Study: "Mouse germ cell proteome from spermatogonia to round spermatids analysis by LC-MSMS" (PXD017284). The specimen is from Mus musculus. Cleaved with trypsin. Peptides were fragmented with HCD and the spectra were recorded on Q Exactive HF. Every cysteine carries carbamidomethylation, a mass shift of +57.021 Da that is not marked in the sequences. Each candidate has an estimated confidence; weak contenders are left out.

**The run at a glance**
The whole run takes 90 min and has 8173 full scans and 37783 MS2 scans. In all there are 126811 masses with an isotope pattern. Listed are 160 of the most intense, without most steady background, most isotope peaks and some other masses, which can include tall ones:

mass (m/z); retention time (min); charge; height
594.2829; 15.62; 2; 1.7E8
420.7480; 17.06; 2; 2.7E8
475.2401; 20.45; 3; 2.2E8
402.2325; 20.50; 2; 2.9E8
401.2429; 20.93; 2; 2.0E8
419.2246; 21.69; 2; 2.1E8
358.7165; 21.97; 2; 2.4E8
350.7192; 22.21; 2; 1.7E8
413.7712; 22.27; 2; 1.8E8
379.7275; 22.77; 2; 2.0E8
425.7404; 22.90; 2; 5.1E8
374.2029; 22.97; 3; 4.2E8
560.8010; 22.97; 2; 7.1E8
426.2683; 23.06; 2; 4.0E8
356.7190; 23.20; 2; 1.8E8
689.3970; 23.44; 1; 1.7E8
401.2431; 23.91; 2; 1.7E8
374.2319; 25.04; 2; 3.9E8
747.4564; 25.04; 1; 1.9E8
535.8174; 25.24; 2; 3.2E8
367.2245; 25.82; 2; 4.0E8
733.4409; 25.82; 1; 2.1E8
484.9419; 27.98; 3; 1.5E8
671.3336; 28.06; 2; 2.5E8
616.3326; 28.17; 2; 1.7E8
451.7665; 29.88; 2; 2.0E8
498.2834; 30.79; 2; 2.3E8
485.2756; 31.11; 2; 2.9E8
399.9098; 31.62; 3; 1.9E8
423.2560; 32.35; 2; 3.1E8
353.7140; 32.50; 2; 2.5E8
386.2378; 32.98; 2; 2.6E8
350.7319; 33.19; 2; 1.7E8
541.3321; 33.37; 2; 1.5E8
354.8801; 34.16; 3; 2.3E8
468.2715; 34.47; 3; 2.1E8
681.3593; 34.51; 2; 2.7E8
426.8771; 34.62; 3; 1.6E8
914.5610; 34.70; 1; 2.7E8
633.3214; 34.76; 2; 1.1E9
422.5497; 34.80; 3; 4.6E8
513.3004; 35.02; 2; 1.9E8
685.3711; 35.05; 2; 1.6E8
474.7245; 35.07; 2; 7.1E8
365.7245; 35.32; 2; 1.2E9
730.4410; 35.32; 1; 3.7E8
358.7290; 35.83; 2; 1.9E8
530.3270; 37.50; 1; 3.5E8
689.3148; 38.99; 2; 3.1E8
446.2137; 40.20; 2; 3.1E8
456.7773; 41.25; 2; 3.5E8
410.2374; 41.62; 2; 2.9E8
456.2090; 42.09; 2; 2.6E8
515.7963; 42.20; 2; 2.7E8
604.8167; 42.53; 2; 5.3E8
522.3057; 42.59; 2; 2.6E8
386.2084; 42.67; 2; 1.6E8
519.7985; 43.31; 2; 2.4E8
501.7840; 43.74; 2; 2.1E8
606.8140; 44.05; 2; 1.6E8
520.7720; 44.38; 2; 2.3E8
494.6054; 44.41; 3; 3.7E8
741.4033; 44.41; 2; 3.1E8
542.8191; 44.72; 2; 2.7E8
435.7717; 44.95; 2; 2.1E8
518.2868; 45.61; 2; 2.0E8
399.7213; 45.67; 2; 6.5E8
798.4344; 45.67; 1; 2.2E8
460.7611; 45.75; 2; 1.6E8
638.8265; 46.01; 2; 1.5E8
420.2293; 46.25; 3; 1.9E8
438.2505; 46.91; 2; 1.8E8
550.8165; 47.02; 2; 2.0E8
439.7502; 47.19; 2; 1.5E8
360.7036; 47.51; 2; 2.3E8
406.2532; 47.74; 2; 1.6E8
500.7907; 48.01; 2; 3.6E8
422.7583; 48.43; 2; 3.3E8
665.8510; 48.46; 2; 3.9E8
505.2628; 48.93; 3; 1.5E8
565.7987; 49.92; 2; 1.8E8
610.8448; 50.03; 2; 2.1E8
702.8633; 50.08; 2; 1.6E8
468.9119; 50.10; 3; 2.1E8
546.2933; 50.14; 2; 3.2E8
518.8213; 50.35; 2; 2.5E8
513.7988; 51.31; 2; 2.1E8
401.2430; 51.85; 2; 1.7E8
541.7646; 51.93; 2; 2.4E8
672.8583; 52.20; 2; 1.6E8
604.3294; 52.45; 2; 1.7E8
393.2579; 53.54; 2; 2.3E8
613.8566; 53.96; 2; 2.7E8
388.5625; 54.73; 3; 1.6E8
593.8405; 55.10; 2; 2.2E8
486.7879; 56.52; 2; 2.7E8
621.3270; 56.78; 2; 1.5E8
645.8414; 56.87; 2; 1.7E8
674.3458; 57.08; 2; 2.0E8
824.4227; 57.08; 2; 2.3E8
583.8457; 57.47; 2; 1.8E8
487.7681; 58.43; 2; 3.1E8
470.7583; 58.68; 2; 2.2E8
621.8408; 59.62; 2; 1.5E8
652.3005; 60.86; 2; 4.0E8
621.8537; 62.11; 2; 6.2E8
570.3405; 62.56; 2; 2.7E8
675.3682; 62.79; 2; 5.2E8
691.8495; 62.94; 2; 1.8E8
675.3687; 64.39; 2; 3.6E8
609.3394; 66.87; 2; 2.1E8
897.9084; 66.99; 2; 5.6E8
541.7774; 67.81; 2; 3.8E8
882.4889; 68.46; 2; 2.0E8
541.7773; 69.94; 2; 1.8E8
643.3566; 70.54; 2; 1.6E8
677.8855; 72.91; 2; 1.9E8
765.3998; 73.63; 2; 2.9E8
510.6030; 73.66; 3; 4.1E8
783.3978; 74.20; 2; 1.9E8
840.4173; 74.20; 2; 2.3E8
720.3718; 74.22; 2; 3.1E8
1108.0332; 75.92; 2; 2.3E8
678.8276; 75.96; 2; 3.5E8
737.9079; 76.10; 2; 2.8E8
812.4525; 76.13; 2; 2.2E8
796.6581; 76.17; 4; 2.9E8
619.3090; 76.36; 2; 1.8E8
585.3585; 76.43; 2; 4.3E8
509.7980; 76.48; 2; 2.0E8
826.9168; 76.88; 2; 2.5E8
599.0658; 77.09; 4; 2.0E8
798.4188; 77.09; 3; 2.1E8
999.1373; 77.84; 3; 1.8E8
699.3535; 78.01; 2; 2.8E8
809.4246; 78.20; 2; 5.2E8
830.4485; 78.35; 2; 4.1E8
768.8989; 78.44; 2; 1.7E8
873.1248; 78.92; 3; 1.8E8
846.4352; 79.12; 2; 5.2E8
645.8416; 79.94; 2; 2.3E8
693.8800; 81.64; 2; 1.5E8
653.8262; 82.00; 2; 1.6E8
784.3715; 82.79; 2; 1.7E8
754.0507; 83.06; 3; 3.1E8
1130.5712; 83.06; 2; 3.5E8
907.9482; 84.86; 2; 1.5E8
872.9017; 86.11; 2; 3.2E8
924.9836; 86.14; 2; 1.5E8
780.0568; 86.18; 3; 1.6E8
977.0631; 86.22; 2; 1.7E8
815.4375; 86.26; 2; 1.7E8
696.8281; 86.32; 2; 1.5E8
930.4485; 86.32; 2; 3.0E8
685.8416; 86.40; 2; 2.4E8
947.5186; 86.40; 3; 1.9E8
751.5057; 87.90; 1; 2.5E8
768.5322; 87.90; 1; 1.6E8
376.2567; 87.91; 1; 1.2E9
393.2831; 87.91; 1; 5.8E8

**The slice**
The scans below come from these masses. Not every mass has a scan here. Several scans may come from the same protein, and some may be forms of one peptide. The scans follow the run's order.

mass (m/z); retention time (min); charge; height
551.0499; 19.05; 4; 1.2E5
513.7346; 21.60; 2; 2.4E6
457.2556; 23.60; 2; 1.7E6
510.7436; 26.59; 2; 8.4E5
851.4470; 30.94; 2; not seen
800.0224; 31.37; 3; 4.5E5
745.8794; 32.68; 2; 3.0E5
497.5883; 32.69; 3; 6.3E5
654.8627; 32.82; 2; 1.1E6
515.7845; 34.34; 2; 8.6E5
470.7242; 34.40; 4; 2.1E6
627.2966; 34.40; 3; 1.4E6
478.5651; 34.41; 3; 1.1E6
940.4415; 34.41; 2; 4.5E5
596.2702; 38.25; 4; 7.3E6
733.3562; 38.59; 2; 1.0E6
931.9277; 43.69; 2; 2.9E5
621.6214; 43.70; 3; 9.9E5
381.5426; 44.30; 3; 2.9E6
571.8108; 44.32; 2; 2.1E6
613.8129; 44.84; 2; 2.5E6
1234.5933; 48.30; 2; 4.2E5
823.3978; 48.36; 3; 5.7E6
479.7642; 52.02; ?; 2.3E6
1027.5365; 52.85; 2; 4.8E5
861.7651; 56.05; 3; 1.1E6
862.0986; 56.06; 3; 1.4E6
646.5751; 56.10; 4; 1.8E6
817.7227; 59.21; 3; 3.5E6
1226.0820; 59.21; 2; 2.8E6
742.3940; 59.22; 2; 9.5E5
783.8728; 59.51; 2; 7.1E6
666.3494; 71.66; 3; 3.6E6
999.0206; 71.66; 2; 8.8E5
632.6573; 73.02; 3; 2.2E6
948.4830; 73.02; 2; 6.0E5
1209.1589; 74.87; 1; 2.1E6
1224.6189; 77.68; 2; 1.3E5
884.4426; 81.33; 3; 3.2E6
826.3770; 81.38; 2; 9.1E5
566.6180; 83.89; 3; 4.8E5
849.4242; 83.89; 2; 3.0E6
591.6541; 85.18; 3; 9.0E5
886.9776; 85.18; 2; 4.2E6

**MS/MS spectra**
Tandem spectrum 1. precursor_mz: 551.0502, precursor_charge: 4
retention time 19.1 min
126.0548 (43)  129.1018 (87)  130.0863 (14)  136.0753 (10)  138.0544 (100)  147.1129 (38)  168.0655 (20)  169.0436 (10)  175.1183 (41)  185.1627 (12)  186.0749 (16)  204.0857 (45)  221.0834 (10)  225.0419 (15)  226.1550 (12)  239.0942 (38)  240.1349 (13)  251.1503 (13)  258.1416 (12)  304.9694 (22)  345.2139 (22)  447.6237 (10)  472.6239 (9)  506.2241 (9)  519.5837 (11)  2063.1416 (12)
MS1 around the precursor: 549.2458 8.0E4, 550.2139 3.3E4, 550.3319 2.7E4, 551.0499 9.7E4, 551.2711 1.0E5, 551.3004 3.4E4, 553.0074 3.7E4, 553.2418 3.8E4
Ion assignments: none
Likeliest peptide: unassigned

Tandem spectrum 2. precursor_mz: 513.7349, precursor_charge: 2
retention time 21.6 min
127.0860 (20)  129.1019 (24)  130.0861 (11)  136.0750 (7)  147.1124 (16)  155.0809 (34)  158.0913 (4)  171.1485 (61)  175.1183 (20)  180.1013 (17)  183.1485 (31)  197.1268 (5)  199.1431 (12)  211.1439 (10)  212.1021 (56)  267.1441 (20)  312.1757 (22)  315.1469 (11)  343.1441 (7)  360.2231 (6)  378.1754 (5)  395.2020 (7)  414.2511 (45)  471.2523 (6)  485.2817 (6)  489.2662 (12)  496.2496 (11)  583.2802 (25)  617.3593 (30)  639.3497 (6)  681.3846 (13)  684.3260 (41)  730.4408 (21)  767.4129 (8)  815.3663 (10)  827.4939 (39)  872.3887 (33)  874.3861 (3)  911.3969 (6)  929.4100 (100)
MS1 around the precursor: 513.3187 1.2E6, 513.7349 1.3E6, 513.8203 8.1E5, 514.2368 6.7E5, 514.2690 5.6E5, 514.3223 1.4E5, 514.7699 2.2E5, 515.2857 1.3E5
Ion assignments: 175.1183 (y1) | 395.2020 (y3) | 496.2496 (y4) | 583.2802 (y5) | 684.3260 (y6) | 815.3663 (y7) | 872.3887 (y8) | 929.4100 (y9) | 155.0809 (b2) | 212.1021 (b3) | 343.1441 (b4) | 158.0913 (y1-NH3) | 378.1754 (y3-NH3) | 911.3969 (y9-H2O) | 127.0860 (a2) | 315.1469 (a4) | 136.0750 (imm Y)
Likeliest peptide: PGGMTSTYGR - 99%

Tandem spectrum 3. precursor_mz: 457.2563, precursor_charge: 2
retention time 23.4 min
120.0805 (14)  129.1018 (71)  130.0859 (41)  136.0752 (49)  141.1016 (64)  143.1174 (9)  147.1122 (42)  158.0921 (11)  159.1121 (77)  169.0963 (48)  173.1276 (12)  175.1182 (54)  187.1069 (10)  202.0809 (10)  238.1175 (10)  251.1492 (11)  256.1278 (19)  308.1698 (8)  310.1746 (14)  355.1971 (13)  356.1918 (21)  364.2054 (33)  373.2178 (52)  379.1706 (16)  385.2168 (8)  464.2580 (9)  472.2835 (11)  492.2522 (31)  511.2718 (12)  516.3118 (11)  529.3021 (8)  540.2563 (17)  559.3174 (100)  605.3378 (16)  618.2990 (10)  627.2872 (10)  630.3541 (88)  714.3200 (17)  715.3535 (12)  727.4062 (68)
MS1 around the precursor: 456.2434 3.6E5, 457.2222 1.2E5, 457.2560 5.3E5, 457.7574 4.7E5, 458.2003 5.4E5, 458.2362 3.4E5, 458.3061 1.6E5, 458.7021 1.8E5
Ion assignments: 175.1182 (y1) | 373.2178 (y3) | 472.2835 (y4) | 559.3174 (y5) | 630.3541 (y6) | 727.4062 (y7) | 364.2054 (y7^2) | 187.1069 (b2) | 355.1971 (b4) | 158.0921 (y1-NH3) | 356.1918 (y3-NH3) | 169.0963 (b2-H2O) | 159.1121 (a2) | 238.1175 (PAS-H2O internal) | 256.1278 (PAS internal)
Likeliest peptide: SVPASVPTR - 99%

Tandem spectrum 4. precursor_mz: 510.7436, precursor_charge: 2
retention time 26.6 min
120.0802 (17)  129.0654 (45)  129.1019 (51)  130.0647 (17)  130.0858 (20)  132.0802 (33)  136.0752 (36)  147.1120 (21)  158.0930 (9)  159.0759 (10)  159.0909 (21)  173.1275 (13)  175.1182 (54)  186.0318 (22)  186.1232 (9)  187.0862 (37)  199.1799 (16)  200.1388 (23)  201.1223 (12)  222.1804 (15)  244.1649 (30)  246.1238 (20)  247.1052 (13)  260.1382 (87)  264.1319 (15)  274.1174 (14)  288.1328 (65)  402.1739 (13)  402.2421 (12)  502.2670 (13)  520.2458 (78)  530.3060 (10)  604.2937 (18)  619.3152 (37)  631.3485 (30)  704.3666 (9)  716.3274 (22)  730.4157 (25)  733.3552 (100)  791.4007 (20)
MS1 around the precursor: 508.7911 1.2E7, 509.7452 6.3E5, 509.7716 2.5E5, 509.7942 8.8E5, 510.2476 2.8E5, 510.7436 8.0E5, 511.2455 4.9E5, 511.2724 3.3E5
Ion assignments: 175.1182 (y1) | 520.2458 (y5) | 619.3152 (y6) | 733.3552 (y7) | 288.1328 (b2) | 402.1739 (b3) | 158.0930 (y1-NH3) | 716.3274 (y7-NH3) | 260.1382 (a2) | 159.0909 (imm W)
Likeliest peptide: TWNVGSSNR - 99%
Another precursor seems to contribute: QYVTQINR, 2+, precursor 511.27. Ions: 402.2421 (y3) | 530.3060 (y4) | 631.3485 (y5) | 730.4157 (y6)

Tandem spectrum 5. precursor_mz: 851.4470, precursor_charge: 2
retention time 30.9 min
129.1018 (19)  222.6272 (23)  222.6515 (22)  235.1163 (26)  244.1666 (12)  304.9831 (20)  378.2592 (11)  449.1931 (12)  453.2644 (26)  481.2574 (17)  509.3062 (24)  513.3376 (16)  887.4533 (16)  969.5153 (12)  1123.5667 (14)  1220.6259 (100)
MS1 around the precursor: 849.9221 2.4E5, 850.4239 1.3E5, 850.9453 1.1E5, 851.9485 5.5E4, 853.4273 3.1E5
Ion assignments: 887.4533 (y8) | 1123.5667 (y10) | 1220.6259 (y11) | 481.2574 (b4) | 969.5153 (y9-NH3) | 453.2644 (a4)
Likeliest peptide: IMVHPHVTAVSEQPR selected as M+1 - 60% / something else - 40%

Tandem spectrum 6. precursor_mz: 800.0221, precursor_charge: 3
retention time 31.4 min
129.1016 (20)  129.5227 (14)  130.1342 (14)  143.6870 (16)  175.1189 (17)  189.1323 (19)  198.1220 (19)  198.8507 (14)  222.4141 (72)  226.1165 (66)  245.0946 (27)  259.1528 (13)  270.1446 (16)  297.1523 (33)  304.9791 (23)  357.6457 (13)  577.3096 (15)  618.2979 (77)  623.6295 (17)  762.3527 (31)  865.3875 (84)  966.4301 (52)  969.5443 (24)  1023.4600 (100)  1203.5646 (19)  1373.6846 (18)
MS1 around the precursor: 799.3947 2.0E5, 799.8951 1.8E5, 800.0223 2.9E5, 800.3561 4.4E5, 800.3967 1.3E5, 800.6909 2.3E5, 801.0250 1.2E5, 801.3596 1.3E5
Ion assignments: 189.1323 (y1) | 618.2979 (y6) | 762.3527 (y8) | 966.4301 (y10) | 1023.4600 (y11) | 865.3875 (y18^2) | 270.1446 (b3-H2O) | 245.0946 (PM[+15.9949] internal)
Likeliest peptide: ISSPM[+15.9949]HPSAEGQHGGFGSPGGMSR[+14.0157] - 35% / something else - 65%

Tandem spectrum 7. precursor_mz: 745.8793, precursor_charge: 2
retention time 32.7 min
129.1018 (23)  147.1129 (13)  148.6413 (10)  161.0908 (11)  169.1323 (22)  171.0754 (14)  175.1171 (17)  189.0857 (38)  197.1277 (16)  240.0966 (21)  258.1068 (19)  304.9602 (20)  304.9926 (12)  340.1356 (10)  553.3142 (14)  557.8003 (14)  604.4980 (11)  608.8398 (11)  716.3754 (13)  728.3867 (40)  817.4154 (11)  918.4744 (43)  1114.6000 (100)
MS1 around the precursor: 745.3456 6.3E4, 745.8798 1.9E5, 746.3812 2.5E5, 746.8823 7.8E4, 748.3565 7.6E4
Ion assignments: 175.1171 (y1) | 553.3142 (y4) | 716.3754 (y5) | 817.4154 (y6) | 918.4744 (y7) | 1114.6000 (y9) | 557.8003 (y9^2) | 189.0857 (b2) | 171.0754 (b2-H2O) | 258.1068 (b3-H2O) | 161.0908 (a2) | 169.1323 (PV-CO internal) | 197.1277 (PV internal)
Likeliest peptide: STSTPVTTYHLQR - 99%

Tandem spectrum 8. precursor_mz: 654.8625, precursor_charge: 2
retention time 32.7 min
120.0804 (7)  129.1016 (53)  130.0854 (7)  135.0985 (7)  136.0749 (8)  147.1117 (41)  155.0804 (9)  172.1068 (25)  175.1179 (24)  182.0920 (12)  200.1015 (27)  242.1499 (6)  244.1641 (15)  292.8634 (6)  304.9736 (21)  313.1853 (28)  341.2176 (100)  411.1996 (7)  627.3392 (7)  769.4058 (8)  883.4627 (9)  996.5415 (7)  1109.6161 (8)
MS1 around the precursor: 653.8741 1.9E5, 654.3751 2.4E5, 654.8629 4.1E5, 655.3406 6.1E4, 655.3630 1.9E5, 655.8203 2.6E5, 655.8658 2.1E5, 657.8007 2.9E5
Ion assignments: 147.1117 (y1) | 244.1641 (y2) | 341.2176 (y3) | 627.3392 (y6) | 769.4058 (y8) | 883.4627 (y9) | 996.5415 (y10) | 1109.6161 (y11) | 200.1015 (b2) | 313.1853 (b3) | 129.1016 (y1-H2O) | 130.0854 (y1-NH3) | 182.0920 (b2-H2O) | 172.1068 (a2)
Likeliest peptide: QAIINAAASQPPK - 99%

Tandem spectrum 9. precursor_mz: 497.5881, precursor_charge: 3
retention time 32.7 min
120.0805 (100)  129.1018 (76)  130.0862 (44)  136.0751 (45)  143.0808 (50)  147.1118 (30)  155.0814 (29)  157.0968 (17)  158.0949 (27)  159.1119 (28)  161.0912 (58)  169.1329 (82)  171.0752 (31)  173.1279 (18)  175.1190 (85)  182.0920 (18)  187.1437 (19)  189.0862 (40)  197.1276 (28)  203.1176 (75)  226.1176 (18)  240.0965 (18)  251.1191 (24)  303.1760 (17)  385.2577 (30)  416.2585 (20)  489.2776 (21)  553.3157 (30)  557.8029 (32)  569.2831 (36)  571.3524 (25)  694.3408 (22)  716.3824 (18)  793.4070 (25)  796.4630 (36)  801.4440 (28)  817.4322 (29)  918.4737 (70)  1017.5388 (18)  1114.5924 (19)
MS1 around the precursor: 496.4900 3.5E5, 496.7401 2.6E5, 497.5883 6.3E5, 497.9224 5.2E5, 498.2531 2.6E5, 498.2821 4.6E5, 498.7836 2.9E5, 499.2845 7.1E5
The same neutral mass as scan 7, at another charge and at about the same time. Recurring here: scan 7's b2, y1, y4, y5, y6, y7, y9 and y9^2.
Ion assignments: 175.1190 (y1) | 303.1760 (y2) | 416.2585 (y3) | 553.3157 (y4) | 716.3824 (y5) | 817.4322 (y6) | 918.4737 (y7) | 1017.5388 (y8) | 1114.5924 (y9) | 557.8029 (y9^2) | 189.0862 (b2) | 158.0949 (y1-NH3) | 171.0752 (b2-H2O) | 161.0912 (a2) | 136.0751 (imm Y)
Likeliest peptide: STSTPVTTYHLQR - 99%

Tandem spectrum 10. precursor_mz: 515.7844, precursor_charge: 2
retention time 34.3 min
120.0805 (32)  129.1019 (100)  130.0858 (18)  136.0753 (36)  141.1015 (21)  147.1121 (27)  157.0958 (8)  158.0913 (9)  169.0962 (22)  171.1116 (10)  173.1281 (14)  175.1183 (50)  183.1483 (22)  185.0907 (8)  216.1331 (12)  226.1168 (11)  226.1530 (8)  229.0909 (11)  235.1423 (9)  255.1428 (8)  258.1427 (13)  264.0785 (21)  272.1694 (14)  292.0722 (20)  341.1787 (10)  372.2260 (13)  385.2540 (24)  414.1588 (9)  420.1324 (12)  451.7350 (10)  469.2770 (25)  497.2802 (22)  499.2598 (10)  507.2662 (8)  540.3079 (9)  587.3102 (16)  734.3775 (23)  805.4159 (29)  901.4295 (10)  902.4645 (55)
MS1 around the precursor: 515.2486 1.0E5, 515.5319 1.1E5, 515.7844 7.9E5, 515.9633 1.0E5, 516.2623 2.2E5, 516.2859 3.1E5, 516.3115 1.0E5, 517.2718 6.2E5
Ion assignments: 175.1183 (y1) | 272.1694 (y2) | 385.2540 (y3) | 587.3102 (y5) | 734.3775 (y6) | 805.4159 (y7) | 902.4645 (y8) | 451.7350 (y8^2) | 226.1530 (b2) | 158.0913 (y1-NH3) | 255.1428 (y2-NH3) | 507.2662 (precursor-NH3^2) | 120.0805 (imm F)
Likeliest peptide: KPAFSDLPR - 99%

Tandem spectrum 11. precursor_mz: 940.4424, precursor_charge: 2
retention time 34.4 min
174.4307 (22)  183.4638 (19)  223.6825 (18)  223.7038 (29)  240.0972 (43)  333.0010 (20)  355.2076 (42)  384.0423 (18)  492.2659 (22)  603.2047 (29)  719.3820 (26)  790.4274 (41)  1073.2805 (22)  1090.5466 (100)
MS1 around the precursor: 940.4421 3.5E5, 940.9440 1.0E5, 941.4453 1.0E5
Ion assignments: 355.2076 (y3) | 492.2659 (y4) | 719.3820 (y7) | 790.4274 (y8) | 1090.5466 (y10) | 240.0972 (b2-NH3) | 603.2047 (b5-NH3)
Likeliest peptide: QQTDM[+15.9949]AVNWAGGLHHAK - 90%

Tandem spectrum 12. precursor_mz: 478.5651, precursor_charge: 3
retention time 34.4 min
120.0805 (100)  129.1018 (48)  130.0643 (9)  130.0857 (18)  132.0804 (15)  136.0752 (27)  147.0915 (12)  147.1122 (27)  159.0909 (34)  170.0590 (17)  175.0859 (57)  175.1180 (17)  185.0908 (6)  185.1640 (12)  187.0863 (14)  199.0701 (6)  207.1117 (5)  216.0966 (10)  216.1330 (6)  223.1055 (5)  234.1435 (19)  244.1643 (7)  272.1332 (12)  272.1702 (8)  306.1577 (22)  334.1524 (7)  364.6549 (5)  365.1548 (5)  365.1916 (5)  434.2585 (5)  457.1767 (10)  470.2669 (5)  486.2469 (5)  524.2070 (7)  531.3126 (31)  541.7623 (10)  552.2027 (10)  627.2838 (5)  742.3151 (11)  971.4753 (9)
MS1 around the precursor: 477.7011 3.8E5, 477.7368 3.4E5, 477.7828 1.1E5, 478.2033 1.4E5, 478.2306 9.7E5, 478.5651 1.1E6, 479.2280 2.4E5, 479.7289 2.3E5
Ion assignments: 147.1122 (y1) | 234.1435 (y2) | 434.2585 (y4) | 531.3126 (y5) | 971.4753 (y9) | 486.2469 (y9^2) | 334.1524 (b2) | 129.1018 (y1-H2O) | 130.0857 (y1-NH3) | 216.1330 (y2-H2O) | 541.7623 (y10-NH3^2) | 306.1577 (a2) | 185.0908 (PS internal) | 216.0966 (QS internal) | 120.0805 (imm F) | 159.0909 (imm W)
Likeliest peptide: FWQSSEHPSISK selected as M+1 - 98%

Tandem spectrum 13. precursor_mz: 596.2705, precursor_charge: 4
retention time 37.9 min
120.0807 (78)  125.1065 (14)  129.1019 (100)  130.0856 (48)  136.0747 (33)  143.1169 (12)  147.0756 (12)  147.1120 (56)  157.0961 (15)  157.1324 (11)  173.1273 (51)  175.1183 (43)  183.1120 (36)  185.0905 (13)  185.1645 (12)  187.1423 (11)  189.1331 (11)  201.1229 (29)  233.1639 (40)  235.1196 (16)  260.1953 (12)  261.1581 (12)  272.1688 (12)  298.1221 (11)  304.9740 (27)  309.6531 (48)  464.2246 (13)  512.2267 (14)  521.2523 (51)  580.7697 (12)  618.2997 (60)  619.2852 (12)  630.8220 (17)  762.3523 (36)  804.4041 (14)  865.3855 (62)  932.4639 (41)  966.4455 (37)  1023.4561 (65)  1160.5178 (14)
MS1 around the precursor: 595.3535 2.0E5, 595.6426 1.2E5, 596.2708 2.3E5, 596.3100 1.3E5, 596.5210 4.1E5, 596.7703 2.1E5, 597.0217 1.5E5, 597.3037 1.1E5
Ion assignments: 189.1331 (y1) | 464.2246 (y4) | 521.2523 (y5) | 618.2997 (y6) | 309.6531 (y6^2) | 762.3523 (y8) | 966.4455 (y10) | 1023.4561 (y11) | 512.2267 (y11^2) | 1160.5178 (y12) | 580.7697 (y12^2) | 865.3855 (y18^2) | 201.1229 (b2) | 183.1120 (b2-H2O) | 173.1273 (a2) | 157.0961 (SP-CO internal) | 185.0905 (SP internal) | 235.1196 (HP internal) | 120.0807 (imm F)
Likeliest peptide: ISSPMHPSAEGQHGGFGSPGGMSR[+14.0157] - 35% / something else - 65%

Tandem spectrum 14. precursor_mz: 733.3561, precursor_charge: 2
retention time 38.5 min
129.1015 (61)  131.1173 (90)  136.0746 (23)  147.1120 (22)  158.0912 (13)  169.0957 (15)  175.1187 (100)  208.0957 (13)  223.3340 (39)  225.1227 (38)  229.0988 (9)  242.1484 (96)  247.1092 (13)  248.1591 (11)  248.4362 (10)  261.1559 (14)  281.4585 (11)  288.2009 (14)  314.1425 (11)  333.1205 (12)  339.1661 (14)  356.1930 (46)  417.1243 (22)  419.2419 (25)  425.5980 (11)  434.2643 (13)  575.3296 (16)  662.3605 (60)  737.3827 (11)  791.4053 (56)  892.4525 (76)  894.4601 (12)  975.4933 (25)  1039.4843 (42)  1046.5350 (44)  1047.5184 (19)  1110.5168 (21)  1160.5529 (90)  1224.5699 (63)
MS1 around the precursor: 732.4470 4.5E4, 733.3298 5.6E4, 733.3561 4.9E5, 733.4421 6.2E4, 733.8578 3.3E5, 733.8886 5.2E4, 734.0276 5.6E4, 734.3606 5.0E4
Ion assignments: 175.1187 (y1) | 288.2009 (y2) | 419.2419 (y3) | 575.3296 (y5) | 662.3605 (y6) | 791.4053 (y7) | 892.4525 (y8) | 1039.4843 (y9) | 1110.5168 (y10) | 1224.5699 (y11) | 242.1484 (b2) | 356.1930 (b3) | 158.0912 (y1-NH3) | 975.4933 (y9-CH4SO) | 225.1227 (b2-NH3) | 339.1661 (b3-NH3) | 314.1425 (QNA internal) | 333.1205 (NAM[+15.9949] internal)
Likeliest peptide: LQNAM[+15.9949]TESGVMLR - 99%

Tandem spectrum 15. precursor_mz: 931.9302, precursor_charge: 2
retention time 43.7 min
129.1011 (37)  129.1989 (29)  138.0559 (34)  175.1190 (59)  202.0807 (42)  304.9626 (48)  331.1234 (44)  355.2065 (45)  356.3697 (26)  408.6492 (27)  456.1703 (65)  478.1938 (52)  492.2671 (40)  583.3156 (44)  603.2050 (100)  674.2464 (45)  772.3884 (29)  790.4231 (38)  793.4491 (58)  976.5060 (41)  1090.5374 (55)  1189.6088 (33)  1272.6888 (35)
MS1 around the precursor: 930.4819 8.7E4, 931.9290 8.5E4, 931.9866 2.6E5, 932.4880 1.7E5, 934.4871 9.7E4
Against scan 11, the neutral mass is about 17.02 Da lighter. Shared peaks include scan 11's y3, y4, y8 and y10.
Ion assignments: 355.2065 (y3) | 492.2671 (y4) | 790.4231 (y8) | 976.5060 (y9) | 1090.5374 (y10) | 1189.6088 (y11) | 456.1703 (b4) | 603.2050 (b5) | 674.2464 (b6) | 129.1011 (y1-H2O)
Likeliest peptide: [-17.0265]-QQTDM[+15.9949]AVNWAGGLHHAK - 99%

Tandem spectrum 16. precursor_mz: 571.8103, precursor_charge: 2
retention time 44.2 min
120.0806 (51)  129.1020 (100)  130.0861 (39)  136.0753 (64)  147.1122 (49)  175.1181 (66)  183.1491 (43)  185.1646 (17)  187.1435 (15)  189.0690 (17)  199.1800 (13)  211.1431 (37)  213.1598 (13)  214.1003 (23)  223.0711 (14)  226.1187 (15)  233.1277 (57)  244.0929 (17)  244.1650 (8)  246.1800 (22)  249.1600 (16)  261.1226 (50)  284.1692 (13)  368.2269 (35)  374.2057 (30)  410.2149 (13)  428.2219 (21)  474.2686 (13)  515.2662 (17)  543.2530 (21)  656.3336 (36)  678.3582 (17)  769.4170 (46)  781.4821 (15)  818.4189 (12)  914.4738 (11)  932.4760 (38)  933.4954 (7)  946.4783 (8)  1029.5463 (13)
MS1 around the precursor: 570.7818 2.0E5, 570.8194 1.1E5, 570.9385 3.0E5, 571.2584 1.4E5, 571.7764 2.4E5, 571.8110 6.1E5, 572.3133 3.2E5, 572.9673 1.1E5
Ion assignments: 147.1122 (y1) | 284.1692 (y2) | 428.2219 (y4) | 543.2530 (y5) | 656.3336 (y6) | 769.4170 (y7) | 932.4760 (y8) | 1029.5463 (y9) | 515.2662 (y9^2) | 211.1431 (b2) | 374.2057 (b3) | 129.1020 (y1-H2O) | 130.0861 (y1-NH3) | 410.2149 (y4-H2O) | 914.4738 (y8-H2O) | 183.1491 (a2) | 233.1277 (PY-CO internal) | 261.1226 (PY internal) | 136.0753 (imm Y)
Likeliest peptide: LPYLIDGSHK - 99%

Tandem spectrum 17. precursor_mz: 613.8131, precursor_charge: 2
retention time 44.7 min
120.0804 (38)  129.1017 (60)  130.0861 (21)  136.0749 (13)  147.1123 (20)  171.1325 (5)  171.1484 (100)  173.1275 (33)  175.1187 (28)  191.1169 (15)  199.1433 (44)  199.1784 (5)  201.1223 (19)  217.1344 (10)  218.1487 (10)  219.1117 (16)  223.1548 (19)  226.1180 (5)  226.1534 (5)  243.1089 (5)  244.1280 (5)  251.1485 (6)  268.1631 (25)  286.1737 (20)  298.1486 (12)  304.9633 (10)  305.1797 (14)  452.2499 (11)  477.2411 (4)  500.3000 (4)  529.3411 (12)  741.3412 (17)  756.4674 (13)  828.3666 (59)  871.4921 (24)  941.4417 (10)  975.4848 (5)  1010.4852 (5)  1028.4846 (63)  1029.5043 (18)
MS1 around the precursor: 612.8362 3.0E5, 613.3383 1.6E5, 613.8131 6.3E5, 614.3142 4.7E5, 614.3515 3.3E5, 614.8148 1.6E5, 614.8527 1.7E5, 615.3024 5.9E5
Ion assignments: 147.1123 (y1) | 218.1487 (y2) | 305.1797 (y3) | 452.2499 (y4) | 741.3412 (y7) | 828.3666 (y8) | 941.4417 (y9) | 1028.4846 (y10) | 199.1433 (b2) | 286.1737 (b3) | 129.1017 (y1-H2O) | 130.0861 (y1-NH3) | 201.1223 (y2-NH3) | 1010.4852 (y10-H2O) | 268.1631 (b3-H2O) | 171.1484 (a2) | 120.0804 (imm F)
Likeliest peptide: VVSISSSDFSAK - 99%

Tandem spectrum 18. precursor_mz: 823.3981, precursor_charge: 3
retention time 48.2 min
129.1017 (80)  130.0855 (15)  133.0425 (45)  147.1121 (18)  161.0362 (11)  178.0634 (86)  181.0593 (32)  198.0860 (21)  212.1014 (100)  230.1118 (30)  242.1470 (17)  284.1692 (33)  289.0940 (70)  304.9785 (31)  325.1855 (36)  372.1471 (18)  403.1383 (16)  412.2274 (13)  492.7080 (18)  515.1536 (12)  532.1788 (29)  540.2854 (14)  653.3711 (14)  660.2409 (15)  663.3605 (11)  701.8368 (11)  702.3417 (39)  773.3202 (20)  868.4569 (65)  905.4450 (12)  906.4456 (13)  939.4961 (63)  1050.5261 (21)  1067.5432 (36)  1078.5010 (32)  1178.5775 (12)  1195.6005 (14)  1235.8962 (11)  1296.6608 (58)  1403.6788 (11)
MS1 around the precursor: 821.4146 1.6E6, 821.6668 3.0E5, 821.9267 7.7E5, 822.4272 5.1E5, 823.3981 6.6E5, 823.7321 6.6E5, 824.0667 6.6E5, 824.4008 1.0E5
Ion assignments: 147.1121 (y1) | 284.1692 (y2) | 412.2274 (y3) | 540.2854 (y4) | 653.3711 (y5) | 868.4569 (y7) | 939.4961 (y8) | 1067.5432 (y9) | 1195.6005 (y10) | 1296.6608 (y11) | 289.0940 (b2) | 403.1383 (b3) | 532.1788 (b4) | 660.2409 (b5) | 773.3202 (b6) | 129.1017 (y1-H2O) | 130.0855 (y1-NH3) | 1050.5261 (y9-NH3) | 1178.5775 (y10-NH3) | 515.1536 (b4-NH3) | 133.0425 (a1) | 212.1014 (QT-H2O internal) | 230.1118 (QT internal) | 242.1470 (QL internal) | 372.1471 (QNE internal)
Likeliest peptide: CQNEQLQTAVTQQASQIQQHK - 99%

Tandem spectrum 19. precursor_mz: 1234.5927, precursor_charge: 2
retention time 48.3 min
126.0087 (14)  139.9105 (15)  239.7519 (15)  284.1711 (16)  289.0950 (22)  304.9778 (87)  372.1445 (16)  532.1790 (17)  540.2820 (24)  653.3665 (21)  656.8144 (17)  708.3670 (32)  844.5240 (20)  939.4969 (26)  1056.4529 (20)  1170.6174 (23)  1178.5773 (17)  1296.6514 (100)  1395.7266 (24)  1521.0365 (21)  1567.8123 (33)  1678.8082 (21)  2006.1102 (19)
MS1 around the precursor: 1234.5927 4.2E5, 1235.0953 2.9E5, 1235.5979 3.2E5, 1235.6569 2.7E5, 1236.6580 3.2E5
The same neutral mass as scan 18, at another charge and at about the same time. Shared peaks include that scan's b2, b4, y2, y4, y5, y8 and y11.
Ion assignments: 284.1711 (y2) | 540.2820 (y4) | 653.3665 (y5) | 939.4969 (y8) | 1296.6514 (y11) | 1395.7266 (y12) | 1567.8123 (y14) | 289.0950 (b2) | 532.1790 (b4) | 1178.5773 (y10-NH3)
Likeliest peptide: CQNEQLQTAVTQQASQIQQHK - 90%

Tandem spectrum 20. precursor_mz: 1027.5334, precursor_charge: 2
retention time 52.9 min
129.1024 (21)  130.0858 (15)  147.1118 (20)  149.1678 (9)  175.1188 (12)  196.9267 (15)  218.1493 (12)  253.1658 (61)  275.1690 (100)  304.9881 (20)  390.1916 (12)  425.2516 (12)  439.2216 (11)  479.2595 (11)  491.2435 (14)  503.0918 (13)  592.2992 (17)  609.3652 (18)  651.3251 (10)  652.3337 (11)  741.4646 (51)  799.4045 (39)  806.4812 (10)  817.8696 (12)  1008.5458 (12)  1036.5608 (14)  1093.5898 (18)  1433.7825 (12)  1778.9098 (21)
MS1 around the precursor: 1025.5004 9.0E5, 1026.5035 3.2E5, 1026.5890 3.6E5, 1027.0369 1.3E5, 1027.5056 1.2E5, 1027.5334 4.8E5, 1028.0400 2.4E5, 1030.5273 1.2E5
Ion assignments: 147.1118 (y1) | 218.1493 (y2) | 275.1690 (y3) | 390.1916 (y4) | 491.2435 (y5) | 592.2992 (y6) | 609.3652 (b5) | 1036.5608 (b10) | 1093.5898 (b11) | 1778.9098 (b18) | 129.1024 (y1-H2O) | 130.0858 (y1-NH3) | 253.1658 (b2-NH3)
Likeliest peptide: IRPLEGPAMAGPASITTDGAK selected as M+1 - 90%

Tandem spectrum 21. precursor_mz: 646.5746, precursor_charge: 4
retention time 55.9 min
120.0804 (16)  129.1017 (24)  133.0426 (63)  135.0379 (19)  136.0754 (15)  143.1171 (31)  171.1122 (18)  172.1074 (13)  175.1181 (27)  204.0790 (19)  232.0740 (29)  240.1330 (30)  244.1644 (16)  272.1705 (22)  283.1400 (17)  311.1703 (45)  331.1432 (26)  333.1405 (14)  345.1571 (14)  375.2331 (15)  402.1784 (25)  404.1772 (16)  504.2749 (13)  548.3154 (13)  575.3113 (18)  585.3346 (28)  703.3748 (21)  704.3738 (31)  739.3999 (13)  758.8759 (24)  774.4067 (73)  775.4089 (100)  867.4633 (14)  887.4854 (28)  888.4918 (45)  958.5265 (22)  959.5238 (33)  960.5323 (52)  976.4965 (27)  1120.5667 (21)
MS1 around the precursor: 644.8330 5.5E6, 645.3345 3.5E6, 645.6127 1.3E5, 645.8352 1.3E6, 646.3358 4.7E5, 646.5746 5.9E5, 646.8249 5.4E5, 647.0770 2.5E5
Ion assignments: 175.1181 (y1) | 272.1705 (y2) | 548.3154 (y4) | 976.4965 (y8) | 758.8759 (y13^2) | 585.3346 (b6) | 739.3999 (b8) | 867.4633 (b9) | 120.0804 (imm F) | 136.0754 (imm Y)
Likeliest peptide: KGLQASPGQEAPSENLGSFHYLPR - 90%

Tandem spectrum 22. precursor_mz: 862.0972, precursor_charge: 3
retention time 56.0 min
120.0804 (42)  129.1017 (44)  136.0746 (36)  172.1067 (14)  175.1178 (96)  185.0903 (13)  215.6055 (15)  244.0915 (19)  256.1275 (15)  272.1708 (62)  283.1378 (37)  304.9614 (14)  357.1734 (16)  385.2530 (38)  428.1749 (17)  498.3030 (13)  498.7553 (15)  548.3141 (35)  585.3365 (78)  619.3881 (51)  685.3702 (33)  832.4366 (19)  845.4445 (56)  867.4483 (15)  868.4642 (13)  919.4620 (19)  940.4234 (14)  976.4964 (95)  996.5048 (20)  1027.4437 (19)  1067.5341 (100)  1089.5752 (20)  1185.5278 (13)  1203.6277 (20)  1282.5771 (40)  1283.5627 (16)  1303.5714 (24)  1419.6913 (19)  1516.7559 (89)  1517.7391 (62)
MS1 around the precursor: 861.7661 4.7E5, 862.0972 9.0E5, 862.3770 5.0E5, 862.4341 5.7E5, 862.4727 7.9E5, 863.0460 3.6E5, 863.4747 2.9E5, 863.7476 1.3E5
Ion assignments: 175.1178 (y1) | 272.1708 (y2) | 385.2530 (y3) | 548.3141 (y4) | 685.3702 (y5) | 832.4366 (y6) | 919.4620 (y7) | 976.4964 (y8) | 1089.5752 (y9) | 1203.6277 (y10) | 1419.6913 (y12) | 1516.7559 (y13) | 498.3030 (b5) | 585.3365 (b6) | 867.4483 (b9) | 996.5048 (b10) | 498.7553 (b10^2) | 1067.5341 (b11) | 185.0903 (SP internal) | 244.0915 (EN internal) | 256.1275 (ASP internal) | 283.1378 (PGQ internal) | 357.1734 (ENL internal) | 428.1749 (PSEN internal) | 120.0804 (imm F) | 136.0746 (imm Y)
Likeliest peptide: KGLQASPGQEAPSENLGSFHYLPR selected as M+1 - 99%

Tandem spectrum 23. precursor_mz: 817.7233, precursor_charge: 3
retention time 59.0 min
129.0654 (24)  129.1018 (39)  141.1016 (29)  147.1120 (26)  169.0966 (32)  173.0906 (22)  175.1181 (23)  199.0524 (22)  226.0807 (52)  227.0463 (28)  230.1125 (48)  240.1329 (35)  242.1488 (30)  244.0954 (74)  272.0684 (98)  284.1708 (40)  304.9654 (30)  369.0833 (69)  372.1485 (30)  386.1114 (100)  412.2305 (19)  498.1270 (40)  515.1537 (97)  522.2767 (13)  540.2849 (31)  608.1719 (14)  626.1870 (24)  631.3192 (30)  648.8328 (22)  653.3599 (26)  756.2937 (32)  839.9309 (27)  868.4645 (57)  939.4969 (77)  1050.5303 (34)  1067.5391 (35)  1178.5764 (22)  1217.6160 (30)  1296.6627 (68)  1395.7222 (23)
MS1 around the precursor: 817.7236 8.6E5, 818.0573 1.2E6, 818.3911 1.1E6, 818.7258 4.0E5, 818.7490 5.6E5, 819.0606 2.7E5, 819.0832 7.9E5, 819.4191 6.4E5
Against scan 19, the neutral mass is about 17.02 Da lighter. The peaks in common include that scan's y2, y4, y8, y11 and y12. Moved by the same mass: scan 19's b2 to 272.0684, b4 to 515.1537.
Ion assignments: 147.1120 (y1) | 284.1708 (y2) | 412.2305 (y3) | 540.2849 (y4) | 868.4645 (y7) | 939.4969 (y8) | 1296.6627 (y11) | 648.8328 (y11^2) | 1395.7222 (y12) | 272.0684 (b2) | 386.1114 (b3) | 515.1537 (b4) | 756.2937 (b6) | 129.1018 (y1-H2O) | 522.2767 (y4-H2O) | 1050.5303 (y9-NH3) | 1178.5764 (y10-NH3) | 839.9309 (y15-NH3^2) | 369.0833 (b3-NH3) | 498.1270 (b4-NH3) | 626.1870 (b5-NH3) | 173.0906 (TA internal) | 226.0807 (Q[-17.0265]N internal) | 230.1125 (QT internal) | 242.1488 (QL internal) | 372.1485 (NEQ internal)
Likeliest peptide: CQ[-17.0265]NEQLQTAVTQQASQIQQHK - 55% / CQN[-17.0265]EQLQTAVTQQASQIQQHK - 20% / something else - 25%

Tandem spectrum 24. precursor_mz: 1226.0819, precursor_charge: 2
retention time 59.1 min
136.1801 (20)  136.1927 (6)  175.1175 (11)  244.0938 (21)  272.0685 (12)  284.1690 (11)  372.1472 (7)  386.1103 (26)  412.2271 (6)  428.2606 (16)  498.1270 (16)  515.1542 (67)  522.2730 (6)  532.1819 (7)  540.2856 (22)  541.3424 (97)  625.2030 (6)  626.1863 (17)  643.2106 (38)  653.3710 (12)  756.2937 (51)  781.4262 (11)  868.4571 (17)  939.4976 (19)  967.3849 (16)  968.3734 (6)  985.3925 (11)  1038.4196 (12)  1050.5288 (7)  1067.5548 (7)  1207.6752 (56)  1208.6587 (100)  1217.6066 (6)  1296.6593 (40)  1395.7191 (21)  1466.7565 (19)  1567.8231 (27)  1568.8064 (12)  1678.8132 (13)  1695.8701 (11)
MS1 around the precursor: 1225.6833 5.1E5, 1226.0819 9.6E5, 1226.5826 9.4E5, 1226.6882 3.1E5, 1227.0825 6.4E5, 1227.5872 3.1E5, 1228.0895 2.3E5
Against scan 19, the neutral mass is about 17.02 Da lighter. Recurring here: that scan's y2, y4, y5, y8, y11, y12 and y14. Shifted by that mass: that scan's b2 to 272.0685, b4 to 515.1542.
Ion assignments: 284.1690 (y2) | 412.2271 (y3) | 540.2856 (y4) | 653.3710 (y5) | 781.4262 (y6) | 868.4571 (y7) | 939.4976 (y8) | 1067.5548 (y9) | 1296.6593 (y11) | 1395.7191 (y12) | 1466.7565 (y13) | 1567.8231 (y14) | 1695.8701 (y15) | 272.0685 (b2) | 386.1103 (b3) | 515.1542 (b4) | 643.2106 (b5) | 756.2937 (b6) | 985.3925 (b8) | 522.2730 (y4-H2O) | 1050.5288 (y9-NH3) | 498.1270 (b4-NH3) | 625.2030 (b5-H2O) | 626.1863 (b5-NH3) | 967.3849 (b8-H2O) | 968.3734 (b8-NH3) | 1038.4196 (b9-H2O) | 372.1472 (NEQ internal)
Likeliest peptide: CQ[-17.0265]NEQLQTAVTQQASQIQQHK - 55% / CQN[-17.0265]EQLQTAVTQQASQIQQHK - 20% / something else - 25%

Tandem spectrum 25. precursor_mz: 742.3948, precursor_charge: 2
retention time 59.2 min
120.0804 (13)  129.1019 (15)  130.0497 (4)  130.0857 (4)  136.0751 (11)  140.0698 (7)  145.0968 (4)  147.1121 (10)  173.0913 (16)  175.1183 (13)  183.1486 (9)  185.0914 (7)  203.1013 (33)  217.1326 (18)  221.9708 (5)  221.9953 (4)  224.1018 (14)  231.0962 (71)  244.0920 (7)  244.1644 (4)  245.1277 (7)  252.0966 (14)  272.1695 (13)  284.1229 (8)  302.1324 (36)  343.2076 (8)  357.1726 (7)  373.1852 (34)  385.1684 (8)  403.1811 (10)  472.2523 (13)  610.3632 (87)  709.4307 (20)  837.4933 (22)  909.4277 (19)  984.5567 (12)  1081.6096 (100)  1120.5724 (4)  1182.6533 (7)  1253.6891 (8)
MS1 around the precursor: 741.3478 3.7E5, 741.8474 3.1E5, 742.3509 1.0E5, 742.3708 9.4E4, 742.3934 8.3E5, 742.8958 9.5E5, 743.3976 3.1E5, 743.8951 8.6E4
Ion assignments: 175.1183 (y1) | 272.1695 (y2) | 343.2076 (y3) | 610.3632 (y6) | 709.4307 (y7) | 837.4933 (y8) | 984.5567 (y9) | 1081.6096 (y10) | 1182.6533 (y11) | 1253.6891 (y12) | 231.0962 (b2) | 302.1324 (b3) | 403.1811 (b4) | 284.1229 (b3-H2O) | 385.1684 (b4-H2O) | 203.1013 (a2) | 145.0968 (AT-CO internal) | 173.0913 (AT internal) | 217.1326 (PF-CO internal) | 245.1277 (PF internal) | 373.1852 (PFQ internal) | 472.2523 (PFQV internal) | 120.0804 (imm F)
Likeliest peptide: TEATPFQVPVAAPR - 99%

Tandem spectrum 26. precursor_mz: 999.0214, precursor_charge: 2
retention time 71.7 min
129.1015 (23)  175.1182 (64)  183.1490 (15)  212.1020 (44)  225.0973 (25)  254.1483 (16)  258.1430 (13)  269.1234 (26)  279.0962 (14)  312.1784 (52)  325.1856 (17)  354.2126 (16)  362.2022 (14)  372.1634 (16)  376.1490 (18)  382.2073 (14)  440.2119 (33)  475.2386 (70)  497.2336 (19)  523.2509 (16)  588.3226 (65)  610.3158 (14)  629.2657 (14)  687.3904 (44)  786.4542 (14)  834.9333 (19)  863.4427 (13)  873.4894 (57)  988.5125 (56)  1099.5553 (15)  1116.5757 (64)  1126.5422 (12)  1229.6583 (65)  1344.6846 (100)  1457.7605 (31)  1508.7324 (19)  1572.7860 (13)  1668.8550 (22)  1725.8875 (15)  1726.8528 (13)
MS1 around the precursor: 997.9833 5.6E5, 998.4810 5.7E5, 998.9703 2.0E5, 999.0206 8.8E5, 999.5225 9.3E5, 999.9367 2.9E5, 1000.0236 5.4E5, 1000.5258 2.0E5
Ion assignments: 175.1182 (y1) | 312.1784 (y2) | 475.2386 (y3) | 588.3226 (y4) | 687.3904 (y5) | 786.4542 (y6) | 873.4894 (y7) | 988.5125 (y8) | 1116.5757 (y9) | 1229.6583 (y10) | 1344.6846 (y11) | 1457.7605 (y12) | 1668.8550 (y14) | 834.9333 (y14^2) | 1725.8875 (y15) | 863.4427 (y15^2) | 1099.5553 (y9-NH3) | 254.1483 (b3-H2O) | 523.2509 (b6-NH3) | 212.1020 (PN internal) | 258.1430 (SLG internal) | 269.1234 (GPN internal) | 325.1856 (PNL internal) | 382.2073 (LGPN internal) | 440.2119 (PNLD internal)
Likeliest peptide: ASLGPNLDLQDSVVLYHR - 99%

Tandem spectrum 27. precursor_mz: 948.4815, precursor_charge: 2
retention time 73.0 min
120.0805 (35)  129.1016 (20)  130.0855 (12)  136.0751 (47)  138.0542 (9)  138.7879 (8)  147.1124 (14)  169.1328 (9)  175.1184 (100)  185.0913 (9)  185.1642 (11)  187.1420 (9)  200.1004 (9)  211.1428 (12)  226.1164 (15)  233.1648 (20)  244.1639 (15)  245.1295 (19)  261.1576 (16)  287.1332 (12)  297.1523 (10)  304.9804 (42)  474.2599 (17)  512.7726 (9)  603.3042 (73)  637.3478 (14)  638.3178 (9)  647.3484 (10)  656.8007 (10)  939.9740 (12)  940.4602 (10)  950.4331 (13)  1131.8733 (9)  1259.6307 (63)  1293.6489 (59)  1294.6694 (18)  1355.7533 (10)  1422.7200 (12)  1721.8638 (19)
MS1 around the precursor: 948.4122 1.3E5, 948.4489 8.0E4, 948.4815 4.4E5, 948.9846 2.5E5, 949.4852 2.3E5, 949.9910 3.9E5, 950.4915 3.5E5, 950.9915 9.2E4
Ion assignments: 175.1184 (y1) | 474.2599 (y4) | 603.3042 (y5) | 950.4331 (y8) | 1259.6307 (y11) | 261.1576 (b2) | 637.3478 (b5) | 1293.6489 (b11) | 647.3484 (b11^2) | 1422.7200 (b12) | 1721.8638 (b15) | 287.1332 (y2-NH3) | 233.1648 (a2) | 939.9740 (precursor-NH3^2) | 211.1428 (PL internal) | 120.0805 (imm F) | 136.0751 (imm Y)
Likeliest peptide: LFGYRPLVTMDEAVER - 90%

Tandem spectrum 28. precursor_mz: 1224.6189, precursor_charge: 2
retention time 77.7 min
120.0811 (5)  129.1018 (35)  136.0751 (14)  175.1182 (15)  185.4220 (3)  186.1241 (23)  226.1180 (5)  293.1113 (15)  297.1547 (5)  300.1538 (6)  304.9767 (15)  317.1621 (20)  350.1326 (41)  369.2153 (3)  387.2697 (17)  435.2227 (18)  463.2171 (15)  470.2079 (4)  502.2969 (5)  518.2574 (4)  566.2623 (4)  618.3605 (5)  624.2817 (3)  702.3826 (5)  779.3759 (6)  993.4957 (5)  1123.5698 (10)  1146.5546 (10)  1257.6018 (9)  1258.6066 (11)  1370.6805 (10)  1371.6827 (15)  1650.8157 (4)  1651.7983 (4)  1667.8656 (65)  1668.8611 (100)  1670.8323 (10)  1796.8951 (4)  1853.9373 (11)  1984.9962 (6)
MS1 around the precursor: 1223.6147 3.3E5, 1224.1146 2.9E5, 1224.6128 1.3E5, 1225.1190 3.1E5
Ion assignments: 175.1182 (y1) | 387.2697 (y3) | 502.2969 (y4) | 702.3826 (y6) | 993.4957 (y8) | 1257.6018 (y10) | 1370.6805 (y11) | 1667.8656 (y14) | 293.1113 (b2) | 350.1326 (b3) | 463.2171 (b4) | 779.3759 (b7) | 1650.8157 (y14-NH3) | 435.2227 (a4) | 186.1241 (GK internal) | 300.1538 (EGL internal) | 317.1621 (MGK internal) | 136.0751 (imm Y) | 1258.6066 (y10 isotope) | 1371.6827 (y11 isotope) | 1668.8611 (y14 isotope)
Likeliest peptide: YEGLMGKPSILTYQYAEDVIR selected as M+2 - 99%

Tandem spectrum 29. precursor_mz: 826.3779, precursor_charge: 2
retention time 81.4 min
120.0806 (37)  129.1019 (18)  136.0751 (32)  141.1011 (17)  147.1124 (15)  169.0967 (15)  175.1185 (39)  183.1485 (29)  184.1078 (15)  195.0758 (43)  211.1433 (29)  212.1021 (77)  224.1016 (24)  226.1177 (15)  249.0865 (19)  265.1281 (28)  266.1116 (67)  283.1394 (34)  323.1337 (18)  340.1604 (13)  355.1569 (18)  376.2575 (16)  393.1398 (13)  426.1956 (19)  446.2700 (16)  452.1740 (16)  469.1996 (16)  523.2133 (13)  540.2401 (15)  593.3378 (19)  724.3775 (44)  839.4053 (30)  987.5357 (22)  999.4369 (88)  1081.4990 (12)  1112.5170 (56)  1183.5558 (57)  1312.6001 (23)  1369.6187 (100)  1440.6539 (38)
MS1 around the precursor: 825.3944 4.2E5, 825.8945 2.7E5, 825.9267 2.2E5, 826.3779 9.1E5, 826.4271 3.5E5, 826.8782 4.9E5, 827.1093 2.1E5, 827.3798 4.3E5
Ion assignments: 175.1185 (y1) | 446.2700 (y4) | 593.3378 (y5) | 724.3775 (y6) | 839.4053 (y7) | 999.4369 (y8) | 1112.5170 (y9) | 1183.5558 (y10) | 1312.6001 (y11) | 1369.6187 (y12) | 1440.6539 (y13) | 212.1021 (b2) | 283.1394 (b3) | 340.1604 (b4) | 469.1996 (b5) | 540.2401 (b6) | 195.0758 (b2-NH3) | 265.1281 (b3-H2O) | 266.1116 (b3-NH3) | 323.1337 (b4-NH3) | 452.1740 (b5-NH3) | 523.2133 (b6-NH3) | 184.1078 (a2) | 141.1011 (PA-CO internal) | 169.0967 (PA internal) | 226.1177 (PAG internal) | 355.1569 (PAGE internal) | 426.1956 (PAGEA internal) | 120.0806 (imm F)
Likeliest peptide: NPAGEAICDMFSLAR - 99%

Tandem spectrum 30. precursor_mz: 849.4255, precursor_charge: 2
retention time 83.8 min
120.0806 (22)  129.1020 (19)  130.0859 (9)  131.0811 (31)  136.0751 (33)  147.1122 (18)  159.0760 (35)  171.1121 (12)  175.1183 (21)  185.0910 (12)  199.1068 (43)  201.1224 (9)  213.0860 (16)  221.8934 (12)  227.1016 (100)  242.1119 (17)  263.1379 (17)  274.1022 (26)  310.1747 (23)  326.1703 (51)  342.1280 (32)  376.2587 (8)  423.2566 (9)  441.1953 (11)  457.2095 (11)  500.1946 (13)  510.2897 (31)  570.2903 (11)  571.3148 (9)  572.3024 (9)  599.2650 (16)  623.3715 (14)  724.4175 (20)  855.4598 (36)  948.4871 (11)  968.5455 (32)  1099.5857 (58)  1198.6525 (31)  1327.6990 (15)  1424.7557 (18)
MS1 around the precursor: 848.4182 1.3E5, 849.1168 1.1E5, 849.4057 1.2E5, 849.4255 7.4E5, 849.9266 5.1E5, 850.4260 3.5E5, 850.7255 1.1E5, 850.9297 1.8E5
Ion assignments: 147.1122 (y1) | 310.1747 (y2) | 423.2566 (y3) | 510.2897 (y4) | 623.3715 (y5) | 724.4175 (y6) | 855.4598 (y7) | 968.5455 (y8) | 1099.5857 (y9) | 1198.6525 (y10) | 1327.6990 (y11) | 1424.7557 (y12) | 159.0760 (b2) | 274.1022 (b3) | 500.1946 (b5) | 599.2650 (b6) | 129.1020 (y1-H2O) | 130.0859 (y1-NH3) | 131.0811 (a2) | 185.0910 (DP-CO internal) | 199.1068 (PE-CO internal) | 201.1224 (LS internal) | 213.0860 (DP internal) | 227.1016 (PE internal) | 326.1703 (PEV internal) | 342.1280 (DPE internal) | 441.1953 (DPEV internal) | 457.2095 (PEVM internal) | 570.2903 (PEVML internal) | 136.0751 (imm Y)
Likeliest peptide: SADPEVMLMTLSLYK - 99%

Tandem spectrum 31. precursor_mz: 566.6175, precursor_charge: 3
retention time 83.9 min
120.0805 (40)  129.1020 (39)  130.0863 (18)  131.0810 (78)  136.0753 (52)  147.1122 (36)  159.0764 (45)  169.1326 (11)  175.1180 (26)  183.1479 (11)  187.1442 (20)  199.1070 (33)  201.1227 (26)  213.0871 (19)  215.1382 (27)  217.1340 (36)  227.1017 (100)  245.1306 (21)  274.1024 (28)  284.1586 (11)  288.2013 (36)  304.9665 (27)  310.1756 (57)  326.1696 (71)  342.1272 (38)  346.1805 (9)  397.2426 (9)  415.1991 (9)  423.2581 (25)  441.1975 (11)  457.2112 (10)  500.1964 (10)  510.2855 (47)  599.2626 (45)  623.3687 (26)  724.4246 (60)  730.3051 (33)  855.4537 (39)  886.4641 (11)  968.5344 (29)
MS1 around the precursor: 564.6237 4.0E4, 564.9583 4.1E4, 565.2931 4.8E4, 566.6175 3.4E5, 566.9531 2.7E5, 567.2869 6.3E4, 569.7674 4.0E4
The same neutral mass as scan 30, at another charge and at about the same time. Shared peaks include that scan's y1, y2, y3, y4, y5, y6, y7 and y8.
Ion assignments: 147.1122 (y1) | 310.1756 (y2) | 423.2581 (y3) | 510.2855 (y4) | 623.3687 (y5) | 724.4246 (y6) | 855.4537 (y7) | 968.5344 (y8) | 159.0764 (b2) | 274.1024 (b3) | 500.1964 (b5) | 599.2626 (b6) | 730.3051 (b7) | 129.1020 (y1-H2O) | 130.0863 (y1-NH3) | 131.0810 (a2) | 187.1442 (TL-CO internal) | 199.1070 (PE-CO internal) | 201.1227 (LS internal) | 213.0871 (DP internal) | 215.1382 (TL internal) | 217.1340 (ML-CO internal) | 227.1017 (PE internal) | 245.1306 (ML internal) | 326.1696 (PEV internal) | 342.1272 (DPE internal) | 346.1805 (LMT internal) | 441.1975 (DPEV internal) | 457.2112 (PEVM internal) | 136.0753 (imm Y)
Likeliest peptide: SADPEVMLMTLSLYK - 99%

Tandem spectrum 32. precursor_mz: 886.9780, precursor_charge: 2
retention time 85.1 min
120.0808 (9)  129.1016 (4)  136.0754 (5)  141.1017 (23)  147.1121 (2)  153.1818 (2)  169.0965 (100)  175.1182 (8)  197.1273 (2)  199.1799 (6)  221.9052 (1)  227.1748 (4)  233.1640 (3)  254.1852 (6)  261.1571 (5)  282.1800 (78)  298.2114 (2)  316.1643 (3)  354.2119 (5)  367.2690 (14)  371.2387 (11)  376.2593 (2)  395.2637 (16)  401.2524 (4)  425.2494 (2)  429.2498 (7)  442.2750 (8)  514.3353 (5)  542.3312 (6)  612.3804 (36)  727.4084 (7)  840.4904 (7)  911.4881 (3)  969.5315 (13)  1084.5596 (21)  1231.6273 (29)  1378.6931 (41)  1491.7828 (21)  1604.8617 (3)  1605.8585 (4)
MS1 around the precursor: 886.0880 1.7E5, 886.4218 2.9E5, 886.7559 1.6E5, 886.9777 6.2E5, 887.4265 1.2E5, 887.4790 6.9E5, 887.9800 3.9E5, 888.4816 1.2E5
Ion assignments: 175.1182 (y1) | 371.2387 (y3) | 442.2750 (y4) | 612.3804 (y6) | 727.4084 (y7) | 840.4904 (y8) | 969.5315 (y9) | 1084.5596 (y10) | 1231.6273 (y11) | 1378.6931 (y12) | 1491.7828 (y13) | 1604.8617 (y14) | 169.0965 (b2) | 282.1800 (b3) | 395.2637 (b4) | 542.3312 (b5) | 354.2119 (y3-NH3) | 425.2494 (y4-NH3) | 141.1017 (a2) | 254.1852 (a3) | 367.2690 (a4) | 514.3353 (a5) | 197.1273 (PV internal) | 199.1799 (II-CO internal) | 227.1748 (II internal) | 233.1640 (IF-CO internal) | 261.1571 (IF internal) | 298.2114 (AII internal) | 120.0808 (imm F) | 1605.8585 (y14 isotope)
Likeliest peptide: PAIIFFDEIDGLAPVR - 99%

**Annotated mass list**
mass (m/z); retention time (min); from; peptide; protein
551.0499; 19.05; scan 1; unassigned; -
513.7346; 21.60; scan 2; PGGMTSTYGR; Supt5h
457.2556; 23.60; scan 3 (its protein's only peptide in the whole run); SVPASVPTR; Prr12 (rests on one peptide)
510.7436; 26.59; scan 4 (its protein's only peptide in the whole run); TWNVGSSNR; Pik3r1 (rests on one peptide)
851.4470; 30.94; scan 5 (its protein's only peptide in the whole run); IMVHPHVTAVSEQPR selected as M+1 (uncertain); Spen, if the peptide is right (rests on one peptide)
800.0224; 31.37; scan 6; ISSPM[+15.9949]HPSAEGQHGGFGSPGGMSR[+14.0157] (only a guess); Supt5h, if the peptide is right
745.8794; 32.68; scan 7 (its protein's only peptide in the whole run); STSTPVTTYHLQR; Szt2 (rests on one peptide)
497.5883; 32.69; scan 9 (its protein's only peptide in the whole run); STSTPVTTYHLQR; Szt2 (rests on one peptide)
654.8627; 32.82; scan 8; QAIINAAASQPPK; Znf532
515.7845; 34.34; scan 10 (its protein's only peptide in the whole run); KPAFSDLPR; Sh3bp2 (rests on one peptide)
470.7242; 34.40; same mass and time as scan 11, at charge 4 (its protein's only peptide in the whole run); QQTDM[+15.9949]AVNWAGGLHHAK; Hdac2 (rests on one peptide)
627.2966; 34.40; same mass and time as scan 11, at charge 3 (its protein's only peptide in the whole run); QQTDM[+15.9949]AVNWAGGLHHAK; Hdac2 (rests on one peptide)
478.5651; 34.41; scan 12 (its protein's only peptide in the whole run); FWQSSEHPSISK selected as M+1; Snapc4 (rests on one peptide)
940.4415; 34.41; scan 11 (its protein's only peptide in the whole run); QQTDM[+15.9949]AVNWAGGLHHAK; Hdac2 (rests on one peptide)
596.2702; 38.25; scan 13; ISSPMHPSAEGQHGGFGSPGGMSR[+14.0157] (only a guess); Supt5h, if the peptide is right
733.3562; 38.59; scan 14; LQNAM[+15.9949]TESGVMLR; Mrpl18
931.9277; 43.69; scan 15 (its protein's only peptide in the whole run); [-17.0265]-QQTDM[+15.9949]AVNWAGGLHHAK; Hdac2 (rests on one peptide)
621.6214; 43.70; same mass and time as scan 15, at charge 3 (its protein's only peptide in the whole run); [-17.0265]-QQTDM[+15.9949]AVNWAGGLHHAK; Hdac2 (rests on one peptide)
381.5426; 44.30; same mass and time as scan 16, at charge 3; LPYLIDGSHK; Gstm2 (or a close relative)
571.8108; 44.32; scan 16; LPYLIDGSHK; Gstm2 (or a close relative)
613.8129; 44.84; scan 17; VVSISSSDFSAK; Tasor
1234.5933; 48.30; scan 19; CQNEQLQTAVTQQASQIQQHK; Uso1
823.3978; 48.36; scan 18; CQNEQLQTAVTQQASQIQQHK; Uso1
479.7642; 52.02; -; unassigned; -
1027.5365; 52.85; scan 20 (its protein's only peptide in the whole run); IRPLEGPAMAGPASITTDGAK selected as M+1; Prr12 (rests on one peptide)
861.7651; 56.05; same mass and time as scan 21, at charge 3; KGLQASPGQEAPSENLGSFHYLPR; Ercc6l
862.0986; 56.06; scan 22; KGLQASPGQEAPSENLGSFHYLPR selected as M+1; Ercc6l
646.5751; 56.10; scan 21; KGLQASPGQEAPSENLGSFHYLPR; Ercc6l
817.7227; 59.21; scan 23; CQ[-17.0265]NEQLQTAVTQQASQIQQHK (uncertain); Uso1, if the peptide is right
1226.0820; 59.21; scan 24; CQ[-17.0265]NEQLQTAVTQQASQIQQHK (uncertain); Uso1, if the peptide is right
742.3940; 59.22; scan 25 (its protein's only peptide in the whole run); TEATPFQVPVAAPR; Snapc4 (rests on one peptide)
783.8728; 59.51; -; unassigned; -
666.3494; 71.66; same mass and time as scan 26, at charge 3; ASLGPNLDLQDSVVLYHR; Ercc6l
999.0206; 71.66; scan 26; ASLGPNLDLQDSVVLYHR; Ercc6l
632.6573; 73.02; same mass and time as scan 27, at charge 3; LFGYRPLVTMDEAVER; Nsdhl
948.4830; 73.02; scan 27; LFGYRPLVTMDEAVER; Nsdhl
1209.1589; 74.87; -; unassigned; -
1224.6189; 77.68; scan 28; YEGLMGKPSILTYQYAEDVIR selected as M+2; Hdhd5
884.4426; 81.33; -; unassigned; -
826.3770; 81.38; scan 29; NPAGEAICDMFSLAR; Ercc6l
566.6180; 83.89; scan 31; SADPEVMLMTLSLYK; Ercc6l
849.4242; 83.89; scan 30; SADPEVMLMTLSLYK; Ercc6l
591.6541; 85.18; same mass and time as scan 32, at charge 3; PAIIFFDEIDGLAPVR; Atad2
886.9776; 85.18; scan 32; PAIIFFDEIDGLAPVR; Atad2

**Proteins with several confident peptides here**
- Scans 3 and 20: 2 peptides of Proline-rich protein 12 (Prr12, E9PYL2). These scans cover residues 1169-1189 and 1303-1311 of its 2035 residues.
- Scans 12 and 25: 2 peptides of snRNA-activating protein complex subunit 4 (Snapc4, Q8BP86). These scans cover residues 283-294 and 844-857 of its 1333 residues.
- Scans 21, 22, 26, 29, 30 and 31: 4 peptides of DNA excision repair protein ERCC-6-like (Ercc6l, Q8BHK9). These scans cover residues 350-364, 847-870, 875-892 and 1222-1236 of its 1240 residues.